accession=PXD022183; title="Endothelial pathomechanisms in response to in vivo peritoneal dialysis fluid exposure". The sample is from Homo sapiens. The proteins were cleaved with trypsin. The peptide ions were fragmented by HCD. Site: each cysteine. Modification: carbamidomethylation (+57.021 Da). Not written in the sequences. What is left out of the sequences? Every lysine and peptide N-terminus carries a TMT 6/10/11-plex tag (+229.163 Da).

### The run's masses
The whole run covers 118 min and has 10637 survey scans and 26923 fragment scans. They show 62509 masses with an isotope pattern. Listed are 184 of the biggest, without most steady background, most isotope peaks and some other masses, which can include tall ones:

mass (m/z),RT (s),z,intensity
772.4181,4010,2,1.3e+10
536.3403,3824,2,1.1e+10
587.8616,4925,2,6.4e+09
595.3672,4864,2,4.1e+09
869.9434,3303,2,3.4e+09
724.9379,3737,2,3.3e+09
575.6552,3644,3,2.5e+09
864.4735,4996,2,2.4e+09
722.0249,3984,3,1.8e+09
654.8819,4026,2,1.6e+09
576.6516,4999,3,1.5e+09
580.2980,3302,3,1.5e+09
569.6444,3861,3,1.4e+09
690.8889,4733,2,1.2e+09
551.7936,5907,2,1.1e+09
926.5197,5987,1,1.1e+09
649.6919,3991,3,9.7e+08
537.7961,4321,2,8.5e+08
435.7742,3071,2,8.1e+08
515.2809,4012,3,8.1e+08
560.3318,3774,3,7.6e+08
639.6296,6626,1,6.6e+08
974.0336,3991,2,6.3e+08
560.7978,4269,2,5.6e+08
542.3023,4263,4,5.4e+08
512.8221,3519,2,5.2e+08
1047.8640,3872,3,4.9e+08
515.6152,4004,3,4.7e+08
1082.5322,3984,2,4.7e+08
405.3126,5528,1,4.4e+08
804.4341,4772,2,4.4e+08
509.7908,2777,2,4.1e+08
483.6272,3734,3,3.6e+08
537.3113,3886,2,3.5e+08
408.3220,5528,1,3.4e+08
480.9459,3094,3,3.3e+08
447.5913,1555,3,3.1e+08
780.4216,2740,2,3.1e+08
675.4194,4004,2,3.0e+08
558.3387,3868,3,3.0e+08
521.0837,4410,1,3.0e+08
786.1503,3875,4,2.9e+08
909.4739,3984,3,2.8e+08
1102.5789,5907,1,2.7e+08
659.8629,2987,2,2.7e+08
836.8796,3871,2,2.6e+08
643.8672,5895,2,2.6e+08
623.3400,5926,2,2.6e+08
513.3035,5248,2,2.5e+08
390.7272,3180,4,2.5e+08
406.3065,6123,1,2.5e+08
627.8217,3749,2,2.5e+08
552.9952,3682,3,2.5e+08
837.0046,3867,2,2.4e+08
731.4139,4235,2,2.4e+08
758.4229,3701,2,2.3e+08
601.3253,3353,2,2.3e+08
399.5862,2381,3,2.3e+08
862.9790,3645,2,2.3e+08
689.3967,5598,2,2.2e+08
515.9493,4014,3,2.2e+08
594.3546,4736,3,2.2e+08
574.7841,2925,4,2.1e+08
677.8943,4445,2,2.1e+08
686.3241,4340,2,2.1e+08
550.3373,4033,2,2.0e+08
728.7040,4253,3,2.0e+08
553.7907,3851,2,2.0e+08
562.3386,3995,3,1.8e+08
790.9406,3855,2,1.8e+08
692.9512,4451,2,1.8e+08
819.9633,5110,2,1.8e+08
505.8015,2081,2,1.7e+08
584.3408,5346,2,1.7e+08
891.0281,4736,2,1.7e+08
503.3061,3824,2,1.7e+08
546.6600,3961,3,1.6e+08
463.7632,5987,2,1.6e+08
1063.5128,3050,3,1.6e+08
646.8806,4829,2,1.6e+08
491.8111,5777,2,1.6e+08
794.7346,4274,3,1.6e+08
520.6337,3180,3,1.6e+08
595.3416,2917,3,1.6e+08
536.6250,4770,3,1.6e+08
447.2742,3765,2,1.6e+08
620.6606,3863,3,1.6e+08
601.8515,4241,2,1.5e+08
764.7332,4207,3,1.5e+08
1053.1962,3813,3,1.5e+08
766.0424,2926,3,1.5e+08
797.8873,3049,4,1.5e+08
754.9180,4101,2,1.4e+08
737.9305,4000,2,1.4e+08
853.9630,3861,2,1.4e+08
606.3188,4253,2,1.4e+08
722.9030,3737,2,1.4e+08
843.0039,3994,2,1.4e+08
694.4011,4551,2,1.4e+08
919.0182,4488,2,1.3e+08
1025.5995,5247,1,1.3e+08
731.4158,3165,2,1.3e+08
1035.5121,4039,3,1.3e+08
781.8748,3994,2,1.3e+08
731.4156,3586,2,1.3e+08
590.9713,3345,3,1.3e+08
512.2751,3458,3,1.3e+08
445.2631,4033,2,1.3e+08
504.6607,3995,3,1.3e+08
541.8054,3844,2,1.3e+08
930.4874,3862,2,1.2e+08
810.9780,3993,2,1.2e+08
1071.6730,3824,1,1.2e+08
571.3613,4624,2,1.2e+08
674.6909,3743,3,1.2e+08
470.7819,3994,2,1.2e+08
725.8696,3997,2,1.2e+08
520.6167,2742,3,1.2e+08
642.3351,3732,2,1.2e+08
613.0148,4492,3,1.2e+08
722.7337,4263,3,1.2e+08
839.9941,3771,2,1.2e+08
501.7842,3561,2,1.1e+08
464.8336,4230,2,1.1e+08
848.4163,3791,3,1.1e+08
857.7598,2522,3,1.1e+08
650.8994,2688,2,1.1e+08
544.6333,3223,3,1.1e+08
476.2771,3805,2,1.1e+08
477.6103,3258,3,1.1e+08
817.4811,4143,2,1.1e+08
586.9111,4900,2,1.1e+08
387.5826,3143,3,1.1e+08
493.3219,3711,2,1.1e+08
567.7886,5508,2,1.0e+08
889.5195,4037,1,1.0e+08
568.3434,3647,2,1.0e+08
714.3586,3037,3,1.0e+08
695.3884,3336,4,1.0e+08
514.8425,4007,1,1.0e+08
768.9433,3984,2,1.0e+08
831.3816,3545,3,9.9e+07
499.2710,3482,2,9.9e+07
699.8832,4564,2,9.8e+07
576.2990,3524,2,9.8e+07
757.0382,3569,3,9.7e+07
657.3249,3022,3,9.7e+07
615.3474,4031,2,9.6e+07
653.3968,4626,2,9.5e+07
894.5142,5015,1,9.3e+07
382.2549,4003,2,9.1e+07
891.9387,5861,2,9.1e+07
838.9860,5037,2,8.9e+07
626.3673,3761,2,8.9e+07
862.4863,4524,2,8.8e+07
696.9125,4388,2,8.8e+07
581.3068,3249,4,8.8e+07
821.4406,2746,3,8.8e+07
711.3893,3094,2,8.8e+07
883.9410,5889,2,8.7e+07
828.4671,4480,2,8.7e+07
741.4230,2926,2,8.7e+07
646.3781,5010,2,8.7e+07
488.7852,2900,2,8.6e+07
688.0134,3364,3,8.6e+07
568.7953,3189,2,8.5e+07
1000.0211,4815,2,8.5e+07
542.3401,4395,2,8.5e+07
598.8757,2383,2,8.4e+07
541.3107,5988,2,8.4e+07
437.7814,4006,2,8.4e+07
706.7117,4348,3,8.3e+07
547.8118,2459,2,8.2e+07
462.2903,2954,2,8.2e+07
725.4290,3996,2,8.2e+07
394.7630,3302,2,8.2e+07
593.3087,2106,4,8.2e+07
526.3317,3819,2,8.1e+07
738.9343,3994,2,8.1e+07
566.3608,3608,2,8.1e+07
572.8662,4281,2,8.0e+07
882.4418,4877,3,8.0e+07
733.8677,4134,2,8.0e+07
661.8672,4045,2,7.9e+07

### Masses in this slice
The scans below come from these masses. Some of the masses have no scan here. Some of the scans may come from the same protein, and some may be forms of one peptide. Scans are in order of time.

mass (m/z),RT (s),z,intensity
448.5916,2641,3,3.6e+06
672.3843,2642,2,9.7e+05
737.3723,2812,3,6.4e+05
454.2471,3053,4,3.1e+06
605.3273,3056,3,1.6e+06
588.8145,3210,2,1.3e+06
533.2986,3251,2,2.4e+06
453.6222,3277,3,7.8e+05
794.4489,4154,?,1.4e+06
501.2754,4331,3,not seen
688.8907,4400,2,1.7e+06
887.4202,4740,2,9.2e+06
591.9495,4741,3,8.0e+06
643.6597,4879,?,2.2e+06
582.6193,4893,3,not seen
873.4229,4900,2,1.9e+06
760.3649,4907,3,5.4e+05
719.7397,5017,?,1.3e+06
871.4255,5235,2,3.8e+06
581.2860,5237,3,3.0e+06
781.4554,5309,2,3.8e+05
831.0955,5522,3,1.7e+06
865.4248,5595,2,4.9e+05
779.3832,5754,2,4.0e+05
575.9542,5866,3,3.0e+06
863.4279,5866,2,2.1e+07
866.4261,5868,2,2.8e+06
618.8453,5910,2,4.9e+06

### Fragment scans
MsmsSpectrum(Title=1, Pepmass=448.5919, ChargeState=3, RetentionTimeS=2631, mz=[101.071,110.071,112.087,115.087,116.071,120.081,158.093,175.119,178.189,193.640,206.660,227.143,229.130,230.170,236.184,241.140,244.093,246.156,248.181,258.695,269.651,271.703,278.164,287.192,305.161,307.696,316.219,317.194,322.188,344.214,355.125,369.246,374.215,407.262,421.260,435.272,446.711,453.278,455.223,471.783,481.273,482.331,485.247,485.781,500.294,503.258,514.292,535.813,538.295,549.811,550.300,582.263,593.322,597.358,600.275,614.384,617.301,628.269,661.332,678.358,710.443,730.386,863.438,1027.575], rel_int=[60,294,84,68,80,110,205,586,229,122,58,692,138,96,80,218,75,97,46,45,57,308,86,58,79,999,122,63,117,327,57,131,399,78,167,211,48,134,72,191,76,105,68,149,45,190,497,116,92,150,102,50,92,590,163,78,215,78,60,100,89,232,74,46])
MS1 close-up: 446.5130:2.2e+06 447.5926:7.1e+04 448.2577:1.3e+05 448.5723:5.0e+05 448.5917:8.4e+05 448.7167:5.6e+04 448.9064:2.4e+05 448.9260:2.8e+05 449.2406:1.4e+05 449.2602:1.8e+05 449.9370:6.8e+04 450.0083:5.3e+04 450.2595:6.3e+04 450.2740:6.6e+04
Candidates, best first: {"RLDINEGAAR": "secure"}
Fragment assignments: 175.119 -> y(1) | 246.156 -> y(2) | 317.194 -> y(3) | 374.215 -> y(4) | 503.258 -> y(5) | 617.301 -> y(6) | 730.386 -> y(7) | 193.640 -> b(1)++ | 614.384 -> b(3) | 307.696 -> b(3)++ | 421.260 -> b(5)++ | 485.781 -> b(6)++ | 1027.575 -> b(7) | 514.292 -> b(7)++ | 549.811 -> b(8)++ | 158.093 -> y(1)-NH3 | 229.130 -> y(2)-NH3 | 485.247 -> y(5)-H2O | 600.275 -> y(6)-NH3 | 482.331 -> b(2)-NH3 | 597.358 -> b(3)-NH3 | 710.443 -> b(4)-NH3 | 244.093 -> internal NE | 112.087 -> imm(R-NH3) | 230.170 -> whole tag

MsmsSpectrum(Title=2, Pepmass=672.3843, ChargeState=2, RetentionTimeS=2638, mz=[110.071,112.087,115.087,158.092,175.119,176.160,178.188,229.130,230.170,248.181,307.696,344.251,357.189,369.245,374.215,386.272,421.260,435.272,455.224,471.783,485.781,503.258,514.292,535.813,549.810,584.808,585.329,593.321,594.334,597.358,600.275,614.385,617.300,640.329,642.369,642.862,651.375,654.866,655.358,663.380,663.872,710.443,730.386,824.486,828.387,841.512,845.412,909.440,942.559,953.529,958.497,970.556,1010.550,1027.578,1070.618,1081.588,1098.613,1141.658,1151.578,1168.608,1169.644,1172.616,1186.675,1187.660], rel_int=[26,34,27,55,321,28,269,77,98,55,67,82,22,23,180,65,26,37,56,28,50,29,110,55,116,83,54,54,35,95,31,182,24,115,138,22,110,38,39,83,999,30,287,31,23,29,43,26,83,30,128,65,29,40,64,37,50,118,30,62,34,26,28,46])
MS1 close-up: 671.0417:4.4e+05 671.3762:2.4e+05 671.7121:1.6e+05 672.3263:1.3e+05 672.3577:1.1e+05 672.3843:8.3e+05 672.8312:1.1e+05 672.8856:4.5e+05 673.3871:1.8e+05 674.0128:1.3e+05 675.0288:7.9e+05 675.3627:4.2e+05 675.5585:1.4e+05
The same neutral mass as scan 1, at another charge and at about the same time. The peaks in common include that scan's b(7), b(7)++, b(8)++, y(1), y(4), y(5), y(6) and y(7).
Candidates, best first: {"RLDINEGAAR": "secure"}
Fragment assignments: 175.119 -> y(1) | 374.215 -> y(4) | 503.258 -> y(5) | 617.300 -> y(6) | 730.386 -> y(7) | 845.412 -> y(8) | 958.497 -> y(9) | 386.272 -> b(1) | 614.385 -> b(3) | 841.512 -> b(5) | 421.260 -> b(5)++ | 970.556 -> b(6) | 485.781 -> b(6)++ | 1027.578 -> b(7) | 514.292 -> b(7)++ | 1098.613 -> b(8) | 549.810 -> b(8)++ | 1169.644 -> b(9) | 585.329 -> b(9)++ | 158.092 -> y(1)-NH3 | 229.130 -> y(2)-NH3 | 357.189 -> y(4)-NH3 | 600.275 -> y(6)-NH3 | 828.387 -> y(8)-NH3 | 597.358 -> b(3)-NH3 | 710.443 -> b(4)-NH3 | 824.486 -> b(5)-NH3 | 953.529 -> b(6)-NH3 | 1010.550 -> b(7)-NH3 | 1081.588 -> b(8)-NH3 | 942.559 -> a(6) | 1070.618 -> a(8) | 1141.658 -> a(9) | 663.380 -> precursor-H2O++ | 663.872 -> precursor-NH3++ | 112.087 -> imm(R-NH3) | 230.170 -> whole tag

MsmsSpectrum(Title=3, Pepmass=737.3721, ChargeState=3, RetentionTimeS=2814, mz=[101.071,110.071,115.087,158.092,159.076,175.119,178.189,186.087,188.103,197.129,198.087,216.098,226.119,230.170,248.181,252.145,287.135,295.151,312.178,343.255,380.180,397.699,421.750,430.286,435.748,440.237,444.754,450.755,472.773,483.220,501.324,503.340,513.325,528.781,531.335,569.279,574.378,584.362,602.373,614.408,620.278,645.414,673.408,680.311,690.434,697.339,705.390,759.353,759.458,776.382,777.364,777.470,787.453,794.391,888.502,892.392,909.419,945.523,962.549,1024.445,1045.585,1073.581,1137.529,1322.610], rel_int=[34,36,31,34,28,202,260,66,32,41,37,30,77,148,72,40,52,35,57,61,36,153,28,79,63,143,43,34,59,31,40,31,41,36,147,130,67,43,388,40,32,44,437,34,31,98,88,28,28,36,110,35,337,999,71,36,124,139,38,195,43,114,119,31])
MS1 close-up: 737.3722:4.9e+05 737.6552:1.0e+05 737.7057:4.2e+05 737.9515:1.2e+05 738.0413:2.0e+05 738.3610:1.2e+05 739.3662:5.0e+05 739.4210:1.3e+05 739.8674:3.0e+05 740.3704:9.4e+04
Candidates, best first: {"LSTAANTGQIDDPQEQHR": "secure"}
Fragment assignments: 175.119 -> y(1) | 312.178 -> y(2) | 440.237 -> y(3) | 569.279 -> y(4) | 697.339 -> y(5) | 794.391 -> y(6) | 397.699 -> y(6)++ | 909.419 -> y(7) | 1024.445 -> y(8) | 1137.529 -> y(9) | 1322.610 -> y(11) | 343.255 -> b(1) | 430.286 -> b(2) | 531.335 -> b(3) | 602.373 -> b(4) | 673.408 -> b(5) | 787.453 -> b(6) | 888.502 -> b(7) | 945.523 -> b(8) | 1073.581 -> b(9) | 158.092 -> y(1)-NH3 | 295.151 -> y(2)-NH3 | 680.311 -> y(5)-NH3 | 776.382 -> y(6)-H2O | 777.364 -> y(6)-NH3 | 892.392 -> y(7)-NH3 | 513.325 -> b(3)-H2O | 584.362 -> b(4)-H2O | 503.340 -> a(3) | 574.378 -> a(4) | 645.414 -> a(5) | 759.458 -> a(6) | 1045.585 -> a(9) | 159.076 -> internal TG | 186.087 -> internal AN | 188.103 -> internal NT-CO | 198.087 -> internal NT-H2O | 216.098 -> internal NT | 226.119 -> internal PQ | 287.135 -> internal ANT | 483.220 -> internal PQEQ | 620.278 -> internal PQEQH | 101.071 -> imm(Q) | 110.071 -> imm(H) | 230.170 -> whole tag

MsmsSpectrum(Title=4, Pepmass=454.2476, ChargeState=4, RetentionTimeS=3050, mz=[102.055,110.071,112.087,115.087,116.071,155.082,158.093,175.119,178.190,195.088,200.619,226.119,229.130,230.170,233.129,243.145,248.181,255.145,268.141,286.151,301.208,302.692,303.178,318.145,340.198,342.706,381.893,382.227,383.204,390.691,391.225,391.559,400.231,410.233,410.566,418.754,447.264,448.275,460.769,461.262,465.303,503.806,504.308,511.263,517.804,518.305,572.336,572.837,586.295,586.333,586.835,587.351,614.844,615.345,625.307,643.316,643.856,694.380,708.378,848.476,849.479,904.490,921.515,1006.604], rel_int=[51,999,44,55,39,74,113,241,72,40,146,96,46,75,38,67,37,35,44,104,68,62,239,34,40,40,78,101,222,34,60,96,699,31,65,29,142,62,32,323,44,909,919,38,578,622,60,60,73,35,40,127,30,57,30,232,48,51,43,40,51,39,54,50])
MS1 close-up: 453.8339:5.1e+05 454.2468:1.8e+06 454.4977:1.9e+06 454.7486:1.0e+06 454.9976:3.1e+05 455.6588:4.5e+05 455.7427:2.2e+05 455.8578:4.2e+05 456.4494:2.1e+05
Candidates, best first: {"AFRPYGLHGGEPGAR": "secure"}
Fragment assignments: 175.119 -> y(1) | 303.178 -> y(3) | 400.231 -> y(4) | 200.619 -> y(4)++ | 586.295 -> y(6) | 643.316 -> y(7) | 390.691 -> y(8)++ | 301.208 -> b(1) | 448.275 -> b(2) | 302.692 -> b(3)++ | 921.515 -> b(6) | 461.262 -> b(6)++ | 517.804 -> b(7)++ | 586.333 -> b(8)++ | 391.225 -> b(8)+++ | 614.844 -> b(9)++ | 410.233 -> b(9)+++ | 158.093 -> y(1)-NH3 | 229.130 -> y(2)-NH3 | 286.151 -> y(3)-NH3 | 383.204 -> y(4)-NH3 | 511.263 -> y(5)-H2O | 625.307 -> y(7)-H2O | 587.351 -> b(3)-NH3 | 342.706 -> b(4)-NH3++ | 904.490 -> b(6)-NH3 | 155.082 -> internal PG | 195.088 -> internal HG | 226.119 -> internal PGA | 318.145 -> internal PYG | 102.055 -> imm(E) | 110.071 -> imm(H) | 112.087 -> imm(R-NH3) | 230.170 -> whole tag | 518.305 -> b(7)++ isotope | 586.835 -> b(8)++ isotope

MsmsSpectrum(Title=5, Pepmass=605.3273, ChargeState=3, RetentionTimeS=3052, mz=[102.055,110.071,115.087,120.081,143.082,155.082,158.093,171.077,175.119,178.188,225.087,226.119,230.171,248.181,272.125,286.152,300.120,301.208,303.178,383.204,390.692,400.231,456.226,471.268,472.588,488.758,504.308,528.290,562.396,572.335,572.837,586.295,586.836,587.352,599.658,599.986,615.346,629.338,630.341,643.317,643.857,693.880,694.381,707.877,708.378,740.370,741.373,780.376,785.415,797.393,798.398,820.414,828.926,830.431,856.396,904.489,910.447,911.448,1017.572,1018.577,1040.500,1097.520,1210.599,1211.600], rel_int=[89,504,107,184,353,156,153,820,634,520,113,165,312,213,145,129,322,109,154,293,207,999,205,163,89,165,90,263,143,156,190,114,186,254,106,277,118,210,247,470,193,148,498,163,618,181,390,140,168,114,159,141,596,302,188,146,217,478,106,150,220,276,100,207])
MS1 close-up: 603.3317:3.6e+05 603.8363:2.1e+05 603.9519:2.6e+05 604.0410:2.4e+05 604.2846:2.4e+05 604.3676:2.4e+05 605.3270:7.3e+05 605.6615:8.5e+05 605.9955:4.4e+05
The same neutral mass as scan 4, in a different charge state and at about the same time. Recurring here: scan 4's b(1), y(1), y(3), y(4), y(6), y(7) and y(8)++.
Candidates, best first: {"AFRPYGLHGGEPGAR": "secure"}
Fragment assignments: 175.119 -> y(1) | 303.178 -> y(3) | 400.231 -> y(4) | 586.295 -> y(6) | 643.317 -> y(7) | 780.376 -> y(8) | 390.692 -> y(8)++ | 1210.599 -> y(12) | 301.208 -> b(1) | 707.877 -> b(11)++ | 158.093 -> y(1)-NH3 | 286.152 -> y(3)-NH3 | 383.204 -> y(4)-NH3 | 587.352 -> b(3)-NH3 | 904.489 -> b(6)-NH3 | 1017.572 -> b(7)-NH3 | 599.658 -> precursor-NH3+++ | 226.119 -> internal PGA | 102.055 -> imm(E) | 110.071 -> imm(H) | 120.081 -> imm(F) | 230.171 -> whole tag

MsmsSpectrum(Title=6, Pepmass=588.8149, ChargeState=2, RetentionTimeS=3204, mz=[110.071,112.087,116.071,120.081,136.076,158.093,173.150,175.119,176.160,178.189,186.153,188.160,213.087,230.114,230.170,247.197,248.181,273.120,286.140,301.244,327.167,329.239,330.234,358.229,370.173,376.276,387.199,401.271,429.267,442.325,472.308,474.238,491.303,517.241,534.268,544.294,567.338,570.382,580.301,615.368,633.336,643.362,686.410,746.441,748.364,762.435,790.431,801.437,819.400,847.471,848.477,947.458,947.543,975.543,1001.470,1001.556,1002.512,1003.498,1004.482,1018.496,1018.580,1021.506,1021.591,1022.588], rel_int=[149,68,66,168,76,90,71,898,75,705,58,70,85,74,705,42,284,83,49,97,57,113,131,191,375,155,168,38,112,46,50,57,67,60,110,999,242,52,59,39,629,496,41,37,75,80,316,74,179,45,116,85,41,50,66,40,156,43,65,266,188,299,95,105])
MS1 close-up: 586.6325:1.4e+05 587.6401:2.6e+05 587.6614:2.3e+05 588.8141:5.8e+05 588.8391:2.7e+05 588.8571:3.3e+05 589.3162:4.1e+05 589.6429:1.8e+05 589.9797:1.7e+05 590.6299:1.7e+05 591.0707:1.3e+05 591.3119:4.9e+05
Candidates, best first: {"QADVFPDR": "secure"}
Fragment assignments: 175.119 -> y(1) | 387.199 -> y(3) | 534.268 -> y(4) | 633.336 -> y(5) | 748.364 -> y(6) | 819.400 -> y(7) | 358.229 -> b(1) | 429.267 -> b(2) | 544.294 -> b(3) | 643.362 -> b(4) | 790.431 -> b(5) | 1002.512 -> b(7) | 158.093 -> y(1)-NH3 | 273.120 -> y(2)-NH3 | 370.173 -> y(3)-NH3 | 517.241 -> y(4)-NH3 | 330.234 -> a(1) | 401.271 -> a(2) | 615.368 -> a(4) | 762.435 -> a(5) | 580.301 -> precursor-NH3++ | 213.087 -> internal PD | 286.140 -> internal ADV | 112.087 -> imm(R-NH3) | 120.081 -> imm(F) | 230.170 -> whole tag

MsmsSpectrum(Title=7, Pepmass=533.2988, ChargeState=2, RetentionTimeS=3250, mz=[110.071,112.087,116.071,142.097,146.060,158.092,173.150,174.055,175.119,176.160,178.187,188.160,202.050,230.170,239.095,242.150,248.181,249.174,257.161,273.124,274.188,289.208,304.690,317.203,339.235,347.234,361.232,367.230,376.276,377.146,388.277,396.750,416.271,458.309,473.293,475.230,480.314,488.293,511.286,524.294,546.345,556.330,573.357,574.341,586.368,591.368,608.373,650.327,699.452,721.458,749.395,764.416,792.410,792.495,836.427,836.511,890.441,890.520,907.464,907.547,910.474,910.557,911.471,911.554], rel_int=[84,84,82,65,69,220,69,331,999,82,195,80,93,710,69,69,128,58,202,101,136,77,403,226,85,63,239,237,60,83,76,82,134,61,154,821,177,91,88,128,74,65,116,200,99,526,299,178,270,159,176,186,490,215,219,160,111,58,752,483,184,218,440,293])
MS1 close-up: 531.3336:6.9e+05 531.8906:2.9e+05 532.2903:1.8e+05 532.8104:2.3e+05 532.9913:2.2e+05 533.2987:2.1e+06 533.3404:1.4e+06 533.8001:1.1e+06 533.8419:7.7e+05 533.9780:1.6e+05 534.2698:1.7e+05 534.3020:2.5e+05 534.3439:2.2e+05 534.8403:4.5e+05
Candidates, best first: {"SVGTW[+31.9898]VR": "probable"}
Fragment assignments: 175.119 -> y(1) | 274.188 -> y(2) | 650.327 -> y(5) | 749.395 -> y(6) | 317.203 -> b(1) | 416.271 -> b(2) | 473.293 -> b(3) | 574.341 -> b(4) | 792.410 -> b(5) | 158.092 -> y(1)-NH3 | 257.161 -> y(2)-NH3 | 475.230 -> y(3)-NH3 | 556.330 -> b(4)-H2O | 289.208 -> a(1) | 388.277 -> a(2) | 546.345 -> a(4) | 764.416 -> a(5) | 524.294 -> precursor-H2O++ | 377.146 -> internal GTW[+31.9898] | 112.087 -> imm(R-NH3) | 230.170 -> whole tag

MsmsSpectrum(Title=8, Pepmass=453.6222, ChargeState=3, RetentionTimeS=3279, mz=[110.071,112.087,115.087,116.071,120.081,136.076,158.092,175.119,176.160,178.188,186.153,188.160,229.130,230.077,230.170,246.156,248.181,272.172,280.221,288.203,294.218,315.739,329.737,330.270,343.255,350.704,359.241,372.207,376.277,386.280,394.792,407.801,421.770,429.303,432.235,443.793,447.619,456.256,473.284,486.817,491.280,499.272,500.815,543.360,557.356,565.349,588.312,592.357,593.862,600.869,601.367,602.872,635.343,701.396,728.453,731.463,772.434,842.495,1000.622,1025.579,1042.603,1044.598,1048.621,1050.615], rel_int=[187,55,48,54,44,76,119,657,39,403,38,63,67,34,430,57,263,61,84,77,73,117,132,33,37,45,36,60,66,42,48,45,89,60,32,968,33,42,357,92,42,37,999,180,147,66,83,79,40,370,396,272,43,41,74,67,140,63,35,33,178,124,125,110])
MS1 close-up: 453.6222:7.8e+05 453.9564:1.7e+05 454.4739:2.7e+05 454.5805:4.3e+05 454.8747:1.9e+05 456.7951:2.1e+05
Candidates, best first: {"KALDNLAR": "secure"}
Fragment assignments: 175.119 -> y(1) | 246.156 -> y(2) | 359.241 -> y(3) | 473.284 -> y(4) | 588.312 -> y(5) | 701.396 -> y(6) | 772.434 -> y(7) | 294.218 -> b(1)++ | 329.737 -> b(2)++ | 386.280 -> b(3)++ | 443.793 -> b(4)++ | 1000.622 -> b(5) | 500.815 -> b(5)++ | 557.356 -> b(6)++ | 158.092 -> y(1)-NH3 | 229.130 -> y(2)-NH3 | 456.256 -> y(4)-NH3 | 447.619 -> precursor-H2O+++ | 230.077 -> internal DN | 112.087 -> imm(R-NH3) | 230.170 -> whole tag

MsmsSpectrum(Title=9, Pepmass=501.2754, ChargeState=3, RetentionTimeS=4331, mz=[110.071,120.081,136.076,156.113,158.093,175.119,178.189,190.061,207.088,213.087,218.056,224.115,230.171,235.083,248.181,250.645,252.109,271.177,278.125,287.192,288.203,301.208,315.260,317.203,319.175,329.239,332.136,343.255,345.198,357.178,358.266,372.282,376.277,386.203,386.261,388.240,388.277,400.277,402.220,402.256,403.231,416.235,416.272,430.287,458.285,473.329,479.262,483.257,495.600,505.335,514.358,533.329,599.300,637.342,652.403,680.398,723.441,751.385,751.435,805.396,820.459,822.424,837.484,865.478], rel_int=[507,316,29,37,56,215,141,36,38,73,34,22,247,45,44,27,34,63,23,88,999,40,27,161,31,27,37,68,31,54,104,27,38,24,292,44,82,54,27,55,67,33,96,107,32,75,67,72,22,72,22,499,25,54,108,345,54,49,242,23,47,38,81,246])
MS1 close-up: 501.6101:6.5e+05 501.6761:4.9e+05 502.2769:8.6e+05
Candidates, best first: {"GVFFANHPDLR": "secure"}
Fragment assignments: 175.119 -> y(1) | 288.203 -> y(2) | 403.231 -> y(3) | 250.645 -> y(4)++ | 637.342 -> y(5) | 319.175 -> y(5)++ | 751.385 -> y(6) | 822.424 -> y(7) | 287.192 -> b(1) | 386.261 -> b(2) | 533.329 -> b(3) | 680.398 -> b(4) | 751.435 -> b(5) | 865.478 -> b(6) | 158.093 -> y(1)-NH3 | 271.177 -> y(2)-NH3 | 386.203 -> y(3)-NH3 | 483.257 -> y(4)-NH3 | 805.396 -> y(7)-NH3 | 599.300 -> b(9)-NH3++ | 358.266 -> a(2) | 505.335 -> a(3) | 652.403 -> a(4) | 723.441 -> a(5) | 837.484 -> a(6) | 495.600 -> precursor-NH3+++ | 213.087 -> internal PD | 224.115 -> internal NH-CO | 252.109 -> internal NH | 110.071 -> imm(H) | 120.081 -> imm(F) | 230.171 -> whole tag

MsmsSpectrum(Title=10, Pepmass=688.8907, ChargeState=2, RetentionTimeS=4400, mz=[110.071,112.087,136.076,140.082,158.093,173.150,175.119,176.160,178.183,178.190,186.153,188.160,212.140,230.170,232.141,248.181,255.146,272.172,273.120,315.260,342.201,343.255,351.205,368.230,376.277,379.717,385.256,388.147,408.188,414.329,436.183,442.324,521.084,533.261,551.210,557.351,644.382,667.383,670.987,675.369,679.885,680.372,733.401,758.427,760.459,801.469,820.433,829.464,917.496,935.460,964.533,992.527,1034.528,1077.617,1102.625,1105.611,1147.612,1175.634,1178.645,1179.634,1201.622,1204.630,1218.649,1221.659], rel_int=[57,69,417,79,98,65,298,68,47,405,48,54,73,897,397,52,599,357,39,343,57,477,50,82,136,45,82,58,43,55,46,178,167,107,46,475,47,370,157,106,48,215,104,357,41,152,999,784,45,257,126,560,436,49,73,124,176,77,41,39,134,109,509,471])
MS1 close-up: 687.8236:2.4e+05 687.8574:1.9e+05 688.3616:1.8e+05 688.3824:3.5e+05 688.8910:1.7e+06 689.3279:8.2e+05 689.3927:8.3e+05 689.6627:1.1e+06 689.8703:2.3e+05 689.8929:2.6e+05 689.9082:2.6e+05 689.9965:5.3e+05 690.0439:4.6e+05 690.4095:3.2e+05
Candidates, best first: {"LVDSGGAYLPR": "secure"}
Fragment assignments: 175.119 -> y(1) | 272.172 -> y(2) | 385.256 -> y(3) | 733.401 -> y(7) | 820.433 -> y(8) | 935.460 -> y(9) | 1034.528 -> y(10) | 343.255 -> b(1) | 442.324 -> b(2) | 557.351 -> b(3) | 644.382 -> b(4) | 758.427 -> b(6) | 829.464 -> b(7) | 992.527 -> b(8) | 1105.611 -> b(9) | 158.093 -> y(1)-NH3 | 255.146 -> y(2)-NH3 | 368.230 -> y(3)-NH3 | 315.260 -> a(1) | 414.329 -> a(2) | 801.469 -> a(7) | 964.533 -> a(8) | 1077.617 -> a(9) | 679.885 -> precursor-H2O++ | 680.372 -> precursor-NH3++ | 273.120 -> internal SGGA | 112.087 -> imm(R-NH3) | 136.076 -> imm(Y) | 230.170 -> whole tag

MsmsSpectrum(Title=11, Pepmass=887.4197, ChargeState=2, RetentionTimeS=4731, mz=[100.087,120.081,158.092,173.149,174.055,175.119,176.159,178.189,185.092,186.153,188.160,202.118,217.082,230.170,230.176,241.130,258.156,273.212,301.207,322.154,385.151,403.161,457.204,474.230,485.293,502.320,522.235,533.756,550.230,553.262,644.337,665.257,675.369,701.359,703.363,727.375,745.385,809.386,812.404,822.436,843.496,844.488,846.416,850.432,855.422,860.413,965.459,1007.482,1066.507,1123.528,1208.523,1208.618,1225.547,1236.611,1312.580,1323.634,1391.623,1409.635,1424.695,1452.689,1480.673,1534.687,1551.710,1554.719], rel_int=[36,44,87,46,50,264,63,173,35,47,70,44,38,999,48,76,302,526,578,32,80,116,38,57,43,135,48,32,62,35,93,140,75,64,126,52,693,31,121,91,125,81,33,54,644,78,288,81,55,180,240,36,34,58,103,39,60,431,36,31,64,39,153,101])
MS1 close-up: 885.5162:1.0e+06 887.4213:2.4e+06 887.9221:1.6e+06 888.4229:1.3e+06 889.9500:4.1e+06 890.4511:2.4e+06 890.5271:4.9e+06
Candidates, best first: {"APSW[+31.9898]FDTGLSEM[+15.9949]R": "probable"}
Fragment assignments: 175.119 -> y(1) | 322.154 -> y(2) | 809.386 -> y(7) | 301.207 -> b(1) | 485.293 -> b(3) | 703.363 -> b(4) | 850.432 -> b(5) | 965.459 -> b(6) | 1066.507 -> b(7) | 1123.528 -> b(8) | 1236.611 -> b(9) | 1323.634 -> b(10) | 1452.689 -> b(11) | 158.092 -> y(1)-NH3 | 258.156 -> y(2)-CH4SO | 474.230 -> y(4)-CH4SO | 644.337 -> y(6)-CH4SO | 745.385 -> y(7)-CH4SO | 860.413 -> y(8)-CH4SO | 1007.482 -> y(9)-CH4SO | 1225.547 -> y(10)-CH4SO | 1312.580 -> y(11)-CH4SO | 1409.635 -> y(12)-CH4SO | 273.212 -> a(1) | 675.369 -> a(4) | 822.436 -> a(5) | 1208.618 -> a(9) | 1424.695 -> a(11) | 855.422 -> precursor-CH4SO++ | 385.151 -> internal PSW[+31.9898]-H2O | 403.161 -> internal PSW[+31.9898] | 550.230 -> internal PSW[+31.9898]F | 665.257 -> internal PSW[+31.9898]FD | 120.081 -> imm(F) | 230.170 -> whole tag

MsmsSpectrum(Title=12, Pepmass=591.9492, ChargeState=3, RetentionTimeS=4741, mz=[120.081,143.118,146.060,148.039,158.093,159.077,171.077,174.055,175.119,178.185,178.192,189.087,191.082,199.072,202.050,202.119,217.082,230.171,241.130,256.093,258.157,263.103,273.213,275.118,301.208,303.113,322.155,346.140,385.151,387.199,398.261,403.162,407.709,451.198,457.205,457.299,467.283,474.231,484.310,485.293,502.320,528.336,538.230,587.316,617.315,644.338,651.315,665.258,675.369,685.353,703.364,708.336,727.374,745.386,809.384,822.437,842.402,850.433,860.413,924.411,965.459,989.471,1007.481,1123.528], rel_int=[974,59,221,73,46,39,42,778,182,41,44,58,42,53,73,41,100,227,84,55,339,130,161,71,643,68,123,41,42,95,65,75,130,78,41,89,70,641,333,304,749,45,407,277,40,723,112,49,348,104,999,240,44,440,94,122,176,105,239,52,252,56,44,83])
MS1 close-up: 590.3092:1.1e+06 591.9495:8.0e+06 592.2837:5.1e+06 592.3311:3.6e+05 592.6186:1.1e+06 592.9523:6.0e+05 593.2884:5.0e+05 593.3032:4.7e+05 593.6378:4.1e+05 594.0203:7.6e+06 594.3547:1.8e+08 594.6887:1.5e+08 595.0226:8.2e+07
Same neutral mass as scan 11, in a different charge state and at about the same time. The peaks in common include that scan's b(3), b(4), b(5), b(6), b(8), y(1), y(2) and y(7).
Candidates, best first: {"APSW[+31.9898]FDTGLSEM[+15.9949]R": "probable"}
Fragment assignments: 175.119 -> y(1) | 322.155 -> y(2) | 451.198 -> y(3) | 538.230 -> y(4) | 651.315 -> y(5) | 708.336 -> y(6) | 809.384 -> y(7) | 924.411 -> y(8) | 301.208 -> b(1) | 398.261 -> b(2) | 485.293 -> b(3) | 703.364 -> b(4) | 850.433 -> b(5) | 965.459 -> b(6) | 1123.528 -> b(8) | 158.093 -> y(1)-NH3 | 258.157 -> y(2)-CH4SO | 387.199 -> y(3)-CH4SO | 474.231 -> y(4)-CH4SO | 587.316 -> y(5)-CH4SO | 644.338 -> y(6)-CH4SO | 745.386 -> y(7)-CH4SO | 860.413 -> y(8)-CH4SO | 1007.481 -> y(9)-CH4SO | 467.283 -> b(3)-H2O | 685.353 -> b(4)-H2O | 273.213 -> a(1) | 457.299 -> a(3) | 675.369 -> a(4) | 822.437 -> a(5) | 159.077 -> internal TG | 189.087 -> internal DT-CO | 199.072 -> internal DT-H2O | 217.082 -> internal DT | 263.103 -> internal FD | 385.151 -> internal PSW[+31.9898]-H2O | 403.162 -> internal PSW[+31.9898] | 665.258 -> internal PSW[+31.9898]FD | 120.081 -> imm(F) | 230.171 -> whole tag

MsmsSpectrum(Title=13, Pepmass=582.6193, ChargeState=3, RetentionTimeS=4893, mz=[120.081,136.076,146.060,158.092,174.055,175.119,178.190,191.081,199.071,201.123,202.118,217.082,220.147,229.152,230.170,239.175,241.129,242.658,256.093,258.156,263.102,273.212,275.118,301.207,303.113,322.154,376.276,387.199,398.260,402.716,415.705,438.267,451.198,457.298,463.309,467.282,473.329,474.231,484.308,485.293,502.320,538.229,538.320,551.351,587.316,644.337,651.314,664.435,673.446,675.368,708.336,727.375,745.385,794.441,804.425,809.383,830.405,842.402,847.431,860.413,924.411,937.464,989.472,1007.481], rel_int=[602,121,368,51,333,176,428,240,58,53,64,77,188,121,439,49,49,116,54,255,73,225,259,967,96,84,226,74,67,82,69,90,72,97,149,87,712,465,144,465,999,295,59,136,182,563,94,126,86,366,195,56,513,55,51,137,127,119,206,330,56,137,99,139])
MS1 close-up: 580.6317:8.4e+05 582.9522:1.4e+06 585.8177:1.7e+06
Against scan 11, this peptide measures about 27.99 Da lighter. The peaks in common include that scan's b(1), b(3), y(1), y(2) and y(7). Shifted by that mass: scan 11's b(4) to 675.368, b(6) to 937.464.
Candidates, best first: {"APSW[+3.9949]FDTGLSEM[+15.9949]R": "probable"}
Fragment assignments: 175.119 -> y(1) | 322.154 -> y(2) | 451.198 -> y(3) | 538.229 -> y(4) | 651.314 -> y(5) | 708.336 -> y(6) | 809.383 -> y(7) | 924.411 -> y(8) | 301.207 -> b(1) | 398.260 -> b(2) | 485.293 -> b(3) | 675.368 -> b(4) | 937.464 -> b(6) | 158.092 -> y(1)-NH3 | 258.156 -> y(2)-CH4SO | 387.199 -> y(3)-CH4SO | 474.231 -> y(4)-CH4SO | 587.316 -> y(5)-CH4SO | 644.337 -> y(6)-CH4SO | 745.385 -> y(7)-CH4SO | 860.413 -> y(8)-CH4SO | 1007.481 -> y(9)-CH4SO | 467.282 -> b(3)-H2O | 804.425 -> b(5)-H2O | 273.212 -> a(1) | 457.298 -> a(3) | 120.081 -> imm(F) | 230.170 -> whole tag

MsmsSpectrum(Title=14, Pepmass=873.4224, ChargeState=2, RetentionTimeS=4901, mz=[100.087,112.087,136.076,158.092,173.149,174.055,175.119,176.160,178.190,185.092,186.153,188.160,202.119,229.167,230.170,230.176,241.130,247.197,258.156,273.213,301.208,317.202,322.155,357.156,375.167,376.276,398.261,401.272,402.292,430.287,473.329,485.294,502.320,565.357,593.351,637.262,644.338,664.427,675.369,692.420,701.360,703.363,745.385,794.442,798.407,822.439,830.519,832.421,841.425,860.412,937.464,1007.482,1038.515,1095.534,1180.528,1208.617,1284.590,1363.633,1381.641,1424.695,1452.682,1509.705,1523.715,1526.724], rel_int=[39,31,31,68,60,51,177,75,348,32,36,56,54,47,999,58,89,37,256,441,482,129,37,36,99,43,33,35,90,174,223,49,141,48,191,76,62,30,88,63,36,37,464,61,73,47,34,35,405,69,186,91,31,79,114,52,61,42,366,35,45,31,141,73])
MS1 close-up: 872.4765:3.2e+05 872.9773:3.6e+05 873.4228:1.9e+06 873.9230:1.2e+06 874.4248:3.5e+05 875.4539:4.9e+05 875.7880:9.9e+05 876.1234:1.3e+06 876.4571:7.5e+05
Same neutral mass as scan 13, in a different charge state and at about the same time. The peaks in common include scan 13's b(1), b(2), b(3), b(4), b(6), y(1) and y(2).
Candidates, best first: {"APSW[+3.9949]FDTGLSEM[+15.9949]R": "probable"}
Fragment assignments: 175.119 -> y(1) | 322.155 -> y(2) | 301.208 -> b(1) | 398.261 -> b(2) | 485.294 -> b(3) | 675.369 -> b(4) | 822.439 -> b(5) | 937.464 -> b(6) | 1038.515 -> b(7) | 1095.534 -> b(8) | 1208.617 -> b(9) | 1424.695 -> b(11) | 158.092 -> y(1)-NH3 | 258.156 -> y(2)-CH4SO | 644.338 -> y(6)-CH4SO | 745.385 -> y(7)-CH4SO | 860.412 -> y(8)-CH4SO | 1007.482 -> y(9)-CH4SO | 1284.590 -> y(11)-CH4SO | 1381.641 -> y(12)-CH4SO | 273.213 -> a(1) | 794.442 -> a(5) | 841.425 -> precursor-CH4SO++ | 357.156 -> internal PSW[+3.9949]-H2O | 375.167 -> internal PSW[+3.9949] | 637.262 -> internal PSW[+3.9949]FD | 112.087 -> imm(R-NH3) | 230.170 -> whole tag

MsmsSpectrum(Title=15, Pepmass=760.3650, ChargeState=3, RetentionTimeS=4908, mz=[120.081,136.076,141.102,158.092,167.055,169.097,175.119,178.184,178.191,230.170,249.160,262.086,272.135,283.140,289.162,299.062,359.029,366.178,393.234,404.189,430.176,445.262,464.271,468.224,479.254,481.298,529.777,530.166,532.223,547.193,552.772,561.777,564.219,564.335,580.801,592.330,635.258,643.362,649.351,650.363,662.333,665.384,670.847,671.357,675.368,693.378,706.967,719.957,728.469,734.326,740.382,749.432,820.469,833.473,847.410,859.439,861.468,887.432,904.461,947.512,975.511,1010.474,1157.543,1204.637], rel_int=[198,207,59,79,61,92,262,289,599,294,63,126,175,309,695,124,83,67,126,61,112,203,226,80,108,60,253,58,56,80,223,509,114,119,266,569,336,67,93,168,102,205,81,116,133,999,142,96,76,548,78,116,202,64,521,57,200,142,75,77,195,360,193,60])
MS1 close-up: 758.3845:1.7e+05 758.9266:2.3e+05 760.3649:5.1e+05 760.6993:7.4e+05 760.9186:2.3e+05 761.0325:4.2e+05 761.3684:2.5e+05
Candidates, best first: {"YAQTPANM[+15.9949]FYIVACDNR": "secure"}
Fragment assignments: 175.119 -> y(1) | 289.162 -> y(2) | 404.189 -> y(3) | 564.219 -> y(4) | 635.258 -> y(5) | 734.326 -> y(6) | 847.410 -> y(7) | 1010.474 -> y(8) | 1157.543 -> y(9) | 393.234 -> b(1) | 464.271 -> b(2) | 592.330 -> b(3) | 693.378 -> b(4) | 861.468 -> b(6) | 975.511 -> b(7) | 158.092 -> y(1)-NH3 | 272.135 -> y(2)-NH3 | 547.193 -> y(4)-NH3 | 675.368 -> b(4)-H2O | 564.335 -> a(3) | 665.384 -> a(4) | 833.473 -> a(6) | 947.512 -> a(7) | 141.102 -> internal PA-CO | 169.097 -> internal PA | 262.086 -> internal NM[+15.9949] | 283.140 -> internal PAN | 430.176 -> internal PANM[+15.9949] | 120.081 -> imm(F) | 136.076 -> imm(Y) | 230.170 -> whole tag

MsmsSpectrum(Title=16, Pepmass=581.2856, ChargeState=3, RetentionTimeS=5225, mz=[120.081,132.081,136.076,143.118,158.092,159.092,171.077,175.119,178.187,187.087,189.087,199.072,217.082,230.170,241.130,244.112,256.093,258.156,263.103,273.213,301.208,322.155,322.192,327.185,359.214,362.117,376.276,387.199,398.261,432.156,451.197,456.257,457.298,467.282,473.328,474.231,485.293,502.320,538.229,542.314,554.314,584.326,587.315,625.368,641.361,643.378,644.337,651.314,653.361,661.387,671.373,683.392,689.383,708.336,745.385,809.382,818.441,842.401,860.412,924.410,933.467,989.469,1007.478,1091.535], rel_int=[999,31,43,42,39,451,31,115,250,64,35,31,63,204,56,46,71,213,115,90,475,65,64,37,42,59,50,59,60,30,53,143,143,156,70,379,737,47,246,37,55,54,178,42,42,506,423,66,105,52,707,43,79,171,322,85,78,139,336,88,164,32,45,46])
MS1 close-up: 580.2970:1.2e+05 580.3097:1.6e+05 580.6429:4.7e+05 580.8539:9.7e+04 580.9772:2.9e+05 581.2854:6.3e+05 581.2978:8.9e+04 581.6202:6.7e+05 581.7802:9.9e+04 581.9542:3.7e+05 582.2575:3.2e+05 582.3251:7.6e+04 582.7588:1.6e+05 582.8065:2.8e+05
Against scan 14, this peptide measures about 4.00 Da lighter. Shared peaks include that scan's b(1), b(2), b(3), y(1) and y(2). Moved by the same mass: that scan's b(4) to 671.373, b(5) to 818.441, b(6) to 933.467, b(8) to 1091.535.
Candidates, best first: {"APSWFDTGLSEM[+15.9949]R": "secure"}
Fragment assignments: 175.119 -> y(1) | 322.155 -> y(2) | 451.197 -> y(3) | 538.229 -> y(4) | 651.314 -> y(5) | 708.336 -> y(6) | 809.382 -> y(7) | 924.410 -> y(8) | 301.208 -> b(1) | 398.261 -> b(2) | 485.293 -> b(3) | 671.373 -> b(4) | 818.441 -> b(5) | 933.467 -> b(6) | 1091.535 -> b(8) | 158.092 -> y(1)-NH3 | 258.156 -> y(2)-CH4SO | 387.199 -> y(3)-CH4SO | 474.231 -> y(4)-CH4SO | 587.315 -> y(5)-CH4SO | 644.337 -> y(6)-CH4SO | 745.385 -> y(7)-CH4SO | 860.412 -> y(8)-CH4SO | 1007.478 -> y(9)-CH4SO | 467.282 -> b(3)-H2O | 653.361 -> b(4)-H2O | 273.213 -> a(1) | 457.298 -> a(3) | 643.378 -> a(4) | 189.087 -> internal DT-CO | 199.072 -> internal DT-H2O | 217.082 -> internal DT | 263.103 -> internal FD | 120.081 -> imm(F) | 159.092 -> imm(W) | 230.170 -> whole tag

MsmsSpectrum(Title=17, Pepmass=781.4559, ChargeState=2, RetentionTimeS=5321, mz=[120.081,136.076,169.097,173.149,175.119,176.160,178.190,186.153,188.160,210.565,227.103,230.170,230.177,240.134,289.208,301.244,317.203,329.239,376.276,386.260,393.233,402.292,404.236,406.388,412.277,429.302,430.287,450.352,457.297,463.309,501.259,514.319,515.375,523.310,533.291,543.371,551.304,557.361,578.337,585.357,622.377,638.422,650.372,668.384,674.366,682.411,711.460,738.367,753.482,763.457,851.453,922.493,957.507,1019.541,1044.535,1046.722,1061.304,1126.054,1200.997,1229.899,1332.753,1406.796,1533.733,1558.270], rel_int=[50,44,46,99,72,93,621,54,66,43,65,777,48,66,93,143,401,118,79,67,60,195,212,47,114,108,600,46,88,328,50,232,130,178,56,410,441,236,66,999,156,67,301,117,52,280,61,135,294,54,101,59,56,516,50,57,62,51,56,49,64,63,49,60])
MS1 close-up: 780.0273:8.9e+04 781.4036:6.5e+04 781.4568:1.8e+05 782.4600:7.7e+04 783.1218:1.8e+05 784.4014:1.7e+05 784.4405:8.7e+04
Candidates, best first: {"SLLPALCDSK": "secure"}
Fragment assignments: 376.276 -> y(1) | 463.309 -> y(2) | 578.337 -> y(3) | 738.367 -> y(4) | 851.453 -> y(5) | 922.493 -> y(6) | 1019.541 -> y(7) | 317.203 -> b(1) | 430.287 -> b(2) | 543.371 -> b(3) | 711.460 -> b(5) | 412.277 -> b(2)-H2O | 289.208 -> a(1) | 402.292 -> a(2) | 515.375 -> a(3) | 230.170 -> whole tag

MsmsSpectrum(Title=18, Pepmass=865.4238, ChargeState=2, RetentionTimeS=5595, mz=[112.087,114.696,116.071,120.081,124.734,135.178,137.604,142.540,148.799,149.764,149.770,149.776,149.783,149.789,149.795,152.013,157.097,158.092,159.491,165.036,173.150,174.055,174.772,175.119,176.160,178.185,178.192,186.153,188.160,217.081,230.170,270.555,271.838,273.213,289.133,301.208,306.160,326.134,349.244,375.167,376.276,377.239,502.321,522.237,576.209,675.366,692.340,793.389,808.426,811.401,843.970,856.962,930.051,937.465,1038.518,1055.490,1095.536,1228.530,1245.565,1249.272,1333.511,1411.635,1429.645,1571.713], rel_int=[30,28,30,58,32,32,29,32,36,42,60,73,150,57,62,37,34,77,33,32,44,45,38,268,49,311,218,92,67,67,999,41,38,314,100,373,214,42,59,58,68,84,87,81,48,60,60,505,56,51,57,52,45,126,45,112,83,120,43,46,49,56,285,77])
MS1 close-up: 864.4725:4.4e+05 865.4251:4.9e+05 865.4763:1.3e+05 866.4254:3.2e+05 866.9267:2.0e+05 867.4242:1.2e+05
Compared with scan 14, this peptide measures about 16.00 Da lighter. The peaks in common include scan 14's b(1), b(4), b(6), b(7), b(8) and y(1). Moved by the same mass: scan 14's y(2) to 306.160.
Candidates, best first: {"APSW[+3.9949]FDTGLSEMR": "probable"}
Fragment assignments: 175.119 -> y(1) | 306.160 -> y(2) | 522.237 -> y(4) | 692.340 -> y(6) | 793.389 -> y(7) | 1055.490 -> y(9) | 1245.565 -> y(10) | 1429.645 -> y(12) | 301.208 -> b(1) | 675.366 -> b(4) | 937.465 -> b(6) | 1038.518 -> b(7) | 1095.536 -> b(8) | 158.092 -> y(1)-NH3 | 289.133 -> y(2)-NH3 | 1228.530 -> y(10)-NH3 | 1411.635 -> y(12)-H2O | 273.213 -> a(1) | 217.081 -> internal DT | 375.167 -> internal PSW[+3.9949] | 112.087 -> imm(R-NH3) | 120.081 -> imm(F) | 230.170 -> whole tag

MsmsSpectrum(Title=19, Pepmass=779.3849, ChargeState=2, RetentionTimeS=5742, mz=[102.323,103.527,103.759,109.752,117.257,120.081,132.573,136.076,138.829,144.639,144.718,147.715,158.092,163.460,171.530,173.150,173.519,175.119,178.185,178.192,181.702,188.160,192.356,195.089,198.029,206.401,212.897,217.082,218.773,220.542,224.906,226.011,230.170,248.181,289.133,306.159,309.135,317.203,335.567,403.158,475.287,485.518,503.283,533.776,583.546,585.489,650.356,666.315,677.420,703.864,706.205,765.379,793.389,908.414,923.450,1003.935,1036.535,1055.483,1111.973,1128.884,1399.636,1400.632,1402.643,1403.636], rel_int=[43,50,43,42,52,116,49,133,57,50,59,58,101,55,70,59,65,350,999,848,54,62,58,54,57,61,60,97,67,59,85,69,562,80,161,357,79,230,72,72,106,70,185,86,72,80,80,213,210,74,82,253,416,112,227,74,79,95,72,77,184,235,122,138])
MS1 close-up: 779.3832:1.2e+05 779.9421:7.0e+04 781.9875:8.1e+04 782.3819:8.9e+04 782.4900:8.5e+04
Relative to scan 18, this peptide measures about 172.08 Da lighter. Recurring here: that scan's y(1), y(2), y(7) and y(9). Shifted by that mass: scan 18's b(4) to 503.283 (b(2) here), b(6) to 765.379 (b(4) here), b(8) to 923.450 (b(6) here).
Candidates, best first: {"SWFDTGLSEMR": "secure"}
Fragment assignments: 175.119 -> y(1) | 306.159 -> y(2) | 793.389 -> y(7) | 908.414 -> y(8) | 1055.483 -> y(9) | 317.203 -> b(1) | 503.283 -> b(2) | 650.356 -> b(3) | 765.379 -> b(4) | 923.450 -> b(6) | 1036.535 -> b(7) | 158.092 -> y(1)-NH3 | 289.133 -> y(2)-NH3 | 475.287 -> a(2) | 120.081 -> imm(F) | 230.170 -> whole tag

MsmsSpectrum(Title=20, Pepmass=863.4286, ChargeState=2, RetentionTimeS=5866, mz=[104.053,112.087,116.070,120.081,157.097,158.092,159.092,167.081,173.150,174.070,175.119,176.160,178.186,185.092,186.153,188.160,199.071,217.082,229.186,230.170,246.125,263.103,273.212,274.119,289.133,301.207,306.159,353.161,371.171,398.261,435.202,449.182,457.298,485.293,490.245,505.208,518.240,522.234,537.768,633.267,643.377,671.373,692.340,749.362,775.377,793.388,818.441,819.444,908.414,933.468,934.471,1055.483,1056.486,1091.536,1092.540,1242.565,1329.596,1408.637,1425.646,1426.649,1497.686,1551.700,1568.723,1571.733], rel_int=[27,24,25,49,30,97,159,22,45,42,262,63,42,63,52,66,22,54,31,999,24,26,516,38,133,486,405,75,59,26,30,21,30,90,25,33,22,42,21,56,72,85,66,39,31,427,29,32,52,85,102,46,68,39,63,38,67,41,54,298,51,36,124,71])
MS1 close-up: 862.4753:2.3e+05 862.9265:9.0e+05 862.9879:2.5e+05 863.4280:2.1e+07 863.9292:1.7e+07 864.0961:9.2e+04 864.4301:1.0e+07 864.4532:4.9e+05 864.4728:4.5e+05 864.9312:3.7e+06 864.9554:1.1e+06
Against scan 18, the neutral mass is about 3.99 Da lighter. The peaks in common include scan 18's b(1), y(1), y(2), y(4), y(6), y(7) and y(9). Shifted by that mass: scan 18's b(4) to 671.373, b(6) to 933.468, b(8) to 1091.536, y(12) to 1425.646.
Candidates, best first: {"APSWFDTGLSEMR": "secure"}
Fragment assignments: 175.119 -> y(1) | 306.159 -> y(2) | 435.202 -> y(3) | 522.234 -> y(4) | 692.340 -> y(6) | 793.388 -> y(7) | 908.414 -> y(8) | 1055.483 -> y(9) | 1425.646 -> y(12) | 301.207 -> b(1) | 398.261 -> b(2) | 485.293 -> b(3) | 671.373 -> b(4) | 818.441 -> b(5) | 933.468 -> b(6) | 1091.536 -> b(8) | 158.092 -> y(1)-NH3 | 289.133 -> y(2)-NH3 | 505.208 -> y(4)-NH3 | 775.377 -> y(7)-H2O | 273.212 -> a(1) | 457.298 -> a(3) | 643.377 -> a(4) | 157.097 -> internal PS-CO | 167.081 -> internal PS-H2O | 185.092 -> internal PS | 199.071 -> internal DT-H2O | 217.082 -> internal DT | 246.125 -> internal SW-CO | 263.103 -> internal FD | 274.119 -> internal SW | 353.161 -> internal PSW-H2O | 371.171 -> internal PSW | 449.182 -> internal WFD | 518.240 -> internal PSWF | 633.267 -> internal PSWFD | 104.053 -> imm(M) | 112.087 -> imm(R-NH3) | 120.081 -> imm(F) | 159.092 -> imm(W) | 230.170 -> whole tag

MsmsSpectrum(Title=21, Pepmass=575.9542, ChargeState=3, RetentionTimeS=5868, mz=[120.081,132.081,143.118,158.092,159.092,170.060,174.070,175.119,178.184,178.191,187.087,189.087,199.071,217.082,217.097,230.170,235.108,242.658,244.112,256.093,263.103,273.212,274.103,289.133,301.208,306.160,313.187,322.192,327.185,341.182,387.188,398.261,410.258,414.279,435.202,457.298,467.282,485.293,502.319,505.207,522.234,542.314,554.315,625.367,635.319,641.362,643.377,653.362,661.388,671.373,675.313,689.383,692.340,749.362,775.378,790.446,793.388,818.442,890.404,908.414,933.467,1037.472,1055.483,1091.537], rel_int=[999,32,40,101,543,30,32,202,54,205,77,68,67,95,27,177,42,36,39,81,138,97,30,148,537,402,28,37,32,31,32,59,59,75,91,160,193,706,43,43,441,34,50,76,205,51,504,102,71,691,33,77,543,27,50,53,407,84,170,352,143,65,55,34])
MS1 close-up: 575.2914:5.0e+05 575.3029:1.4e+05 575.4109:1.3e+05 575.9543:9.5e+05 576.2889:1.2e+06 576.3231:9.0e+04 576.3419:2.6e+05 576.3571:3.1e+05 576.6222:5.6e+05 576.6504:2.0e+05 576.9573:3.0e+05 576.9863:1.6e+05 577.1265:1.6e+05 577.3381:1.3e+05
The same neutral mass as scan 20, at another charge and at about the same time. The peaks in common include that scan's y(1), y(2), y(3), y(4), y(6), y(7), y(8) and y(9).
Candidates, best first: {"APSWFDTGLSEMR": "secure"}
Fragment assignments: 175.119 -> y(1) | 306.160 -> y(2) | 435.202 -> y(3) | 522.234 -> y(4) | 635.319 -> y(5) | 692.340 -> y(6) | 793.388 -> y(7) | 908.414 -> y(8) | 1055.483 -> y(9) | 301.208 -> b(1) | 398.261 -> b(2) | 485.293 -> b(3) | 671.373 -> b(4) | 818.442 -> b(5) | 933.467 -> b(6) | 1091.537 -> b(8) | 158.092 -> y(1)-NH3 | 289.133 -> y(2)-NH3 | 505.207 -> y(4)-NH3 | 675.313 -> y(6)-NH3 | 775.378 -> y(7)-H2O | 890.404 -> y(8)-H2O | 1037.472 -> y(9)-H2O | 467.282 -> b(3)-H2O | 653.362 -> b(4)-H2O | 273.212 -> a(1) | 457.298 -> a(3) | 643.377 -> a(4) | 790.446 -> a(5) | 189.087 -> internal DT-CO | 199.071 -> internal DT-H2O | 217.082 -> internal DT | 235.108 -> internal FD-CO | 256.093 -> internal DTG-H2O | 263.103 -> internal FD | 274.103 -> internal DTG | 387.188 -> internal DTGL | 120.081 -> imm(F) | 159.092 -> imm(W) | 230.170 -> whole tag

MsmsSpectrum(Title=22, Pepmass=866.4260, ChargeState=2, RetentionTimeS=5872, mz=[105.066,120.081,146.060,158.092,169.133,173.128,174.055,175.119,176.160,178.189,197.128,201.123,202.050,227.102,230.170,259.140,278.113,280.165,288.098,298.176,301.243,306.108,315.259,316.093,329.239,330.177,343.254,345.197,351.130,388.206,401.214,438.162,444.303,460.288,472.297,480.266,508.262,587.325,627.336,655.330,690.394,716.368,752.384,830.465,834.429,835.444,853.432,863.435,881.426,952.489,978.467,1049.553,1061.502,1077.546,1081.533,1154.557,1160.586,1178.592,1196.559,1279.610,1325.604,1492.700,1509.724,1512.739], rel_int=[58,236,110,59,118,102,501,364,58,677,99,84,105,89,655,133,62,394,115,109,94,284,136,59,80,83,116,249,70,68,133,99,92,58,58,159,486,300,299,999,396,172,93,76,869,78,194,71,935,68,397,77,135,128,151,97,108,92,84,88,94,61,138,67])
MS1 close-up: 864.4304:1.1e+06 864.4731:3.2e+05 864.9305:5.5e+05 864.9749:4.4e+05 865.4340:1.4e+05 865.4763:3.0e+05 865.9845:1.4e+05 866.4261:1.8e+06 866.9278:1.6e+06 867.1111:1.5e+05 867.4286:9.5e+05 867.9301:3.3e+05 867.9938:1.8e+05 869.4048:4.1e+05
Candidates, best first: {"LEDEFDM[+15.9949]FALTR": "secure"}
Fragment assignments: 175.119 -> y(1) | 460.288 -> y(4) | 343.254 -> b(1) | 472.297 -> b(2) | 587.325 -> b(3) | 716.368 -> b(4) | 863.435 -> b(5) | 978.467 -> b(6) | 158.092 -> y(1)-NH3 | 259.140 -> y(2)-NH3 | 690.394 -> y(6)-CH4SO | 952.489 -> y(8)-CH4SO | 1081.533 -> y(9)-CH4SO | 1196.559 -> y(10)-CH4SO | 1061.502 -> b(7)-CH4SO | 1279.610 -> b(9)-CH4SO | 1325.604 -> b(9)-H2O | 315.259 -> a(1) | 444.303 -> a(2) | 835.444 -> a(5) | 834.429 -> precursor-CH4SO++ | 120.081 -> imm(F) | 230.170 -> whole tag

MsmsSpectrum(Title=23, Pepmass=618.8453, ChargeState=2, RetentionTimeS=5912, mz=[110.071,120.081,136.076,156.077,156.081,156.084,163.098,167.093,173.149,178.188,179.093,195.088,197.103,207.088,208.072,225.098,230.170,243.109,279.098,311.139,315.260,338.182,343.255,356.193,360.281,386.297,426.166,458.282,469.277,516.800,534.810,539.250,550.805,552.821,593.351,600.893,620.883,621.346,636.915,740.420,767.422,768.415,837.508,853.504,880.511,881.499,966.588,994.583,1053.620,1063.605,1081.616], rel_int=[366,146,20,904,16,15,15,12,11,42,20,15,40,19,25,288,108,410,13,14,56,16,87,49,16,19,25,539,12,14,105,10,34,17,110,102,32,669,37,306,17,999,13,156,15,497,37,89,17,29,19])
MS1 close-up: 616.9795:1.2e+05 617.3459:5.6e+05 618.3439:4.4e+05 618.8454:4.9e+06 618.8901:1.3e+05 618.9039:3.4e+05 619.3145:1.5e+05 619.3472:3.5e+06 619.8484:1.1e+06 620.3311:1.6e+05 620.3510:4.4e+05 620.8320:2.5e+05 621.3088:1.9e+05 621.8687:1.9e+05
Candidates, best first: {"LDYFLLSH": "secure"}
Fragment assignments: 156.077 -> y(1) | 243.109 -> y(2) | 356.193 -> y(3) | 469.277 -> y(4) | 343.255 -> b(1) | 458.282 -> b(2) | 621.346 -> b(3) | 768.415 -> b(4) | 881.499 -> b(5) | 994.583 -> b(6) | 1081.616 -> b(7) | 225.098 -> y(2)-H2O | 338.182 -> y(3)-H2O | 1063.605 -> b(7)-H2O | 315.260 -> a(1) | 593.351 -> a(3) | 740.420 -> a(4) | 853.504 -> a(5) | 966.588 -> a(6) | 1053.620 -> a(7) | 279.098 -> internal DY | 311.139 -> internal YF | 426.166 -> internal DYF | 539.250 -> internal DYFL | 110.071 -> imm(H) | 120.081 -> imm(F) | 136.076 -> imm(Y) | 230.170 -> whole tag

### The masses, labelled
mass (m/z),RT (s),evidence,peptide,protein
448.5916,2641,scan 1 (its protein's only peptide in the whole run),RLDINEGAAR,EFHD1 (rests on one peptide)
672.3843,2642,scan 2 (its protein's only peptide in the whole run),RLDINEGAAR,EFHD1 (rests on one peptide)
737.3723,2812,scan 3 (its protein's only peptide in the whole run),LSTAANTGQIDDPQEQHR,SLC41A3 (rests on one peptide)
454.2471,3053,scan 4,AFRPYGLHGGEPGAR,OPLAH
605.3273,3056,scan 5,AFRPYGLHGGEPGAR,OPLAH
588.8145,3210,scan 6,QADVFPDR,MCCC2
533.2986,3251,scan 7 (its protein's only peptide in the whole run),SVGTW[+31.9898]VR,KANK2 (rests on one peptide)
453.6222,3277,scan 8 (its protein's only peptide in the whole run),KALDNLAR,APOL1 (rests on one peptide)
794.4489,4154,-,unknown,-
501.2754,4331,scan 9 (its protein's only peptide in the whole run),GVFFANHPDLR,NDUFS3 (rests on one peptide)
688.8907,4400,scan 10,LVDSGGAYLPR,MCCC2
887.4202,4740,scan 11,APSW[+31.9898]FDTGLSEM[+15.9949]R,CRYAB
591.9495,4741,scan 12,APSW[+31.9898]FDTGLSEM[+15.9949]R,CRYAB
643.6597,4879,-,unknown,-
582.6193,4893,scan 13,APSW[+3.9949]FDTGLSEM[+15.9949]R,CRYAB
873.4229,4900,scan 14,APSW[+3.9949]FDTGLSEM[+15.9949]R,CRYAB
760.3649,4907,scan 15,YAQTPANM[+15.9949]FYIVACDNR,RNASE2
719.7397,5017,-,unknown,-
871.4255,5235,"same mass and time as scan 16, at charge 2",APSWFDTGLSEM[+15.9949]R,CRYAB
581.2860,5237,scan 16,APSWFDTGLSEM[+15.9949]R,CRYAB
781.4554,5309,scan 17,SLLPALCDSK,APEX1
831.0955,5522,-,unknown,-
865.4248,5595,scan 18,APSW[+3.9949]FDTGLSEMR,CRYAB
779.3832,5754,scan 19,SWFDTGLSEMR,CRYAB
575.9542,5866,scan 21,APSWFDTGLSEMR,CRYAB
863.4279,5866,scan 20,APSWFDTGLSEMR,CRYAB
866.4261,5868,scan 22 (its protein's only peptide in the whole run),LEDEFDM[+15.9949]FALTR,TOM1 (rests on one peptide)
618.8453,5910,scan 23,LDYFLLSH,APEX1

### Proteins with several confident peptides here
- Scans 6 and 10: 2 peptides of Methylcrotonoyl-CoA carboxylase beta chain, mitochondrial (MCCC2, Q9HCC0). These scans cover residues 170-188 of its 563 residues.
- Scans 11, 12, 13, 14, 16, 18, 19, 20 and 21: 2 peptides of Alpha-crystallin B chain (CRYAB, P02511). These scans cover residues 57-69 of its 175 residues.
- Scans 17 and 23: 2 peptides of DNA repair nuclease/redox regulator APEX1 (APEX1, P27695). These scans cover residues 282-299 of its 318 residues.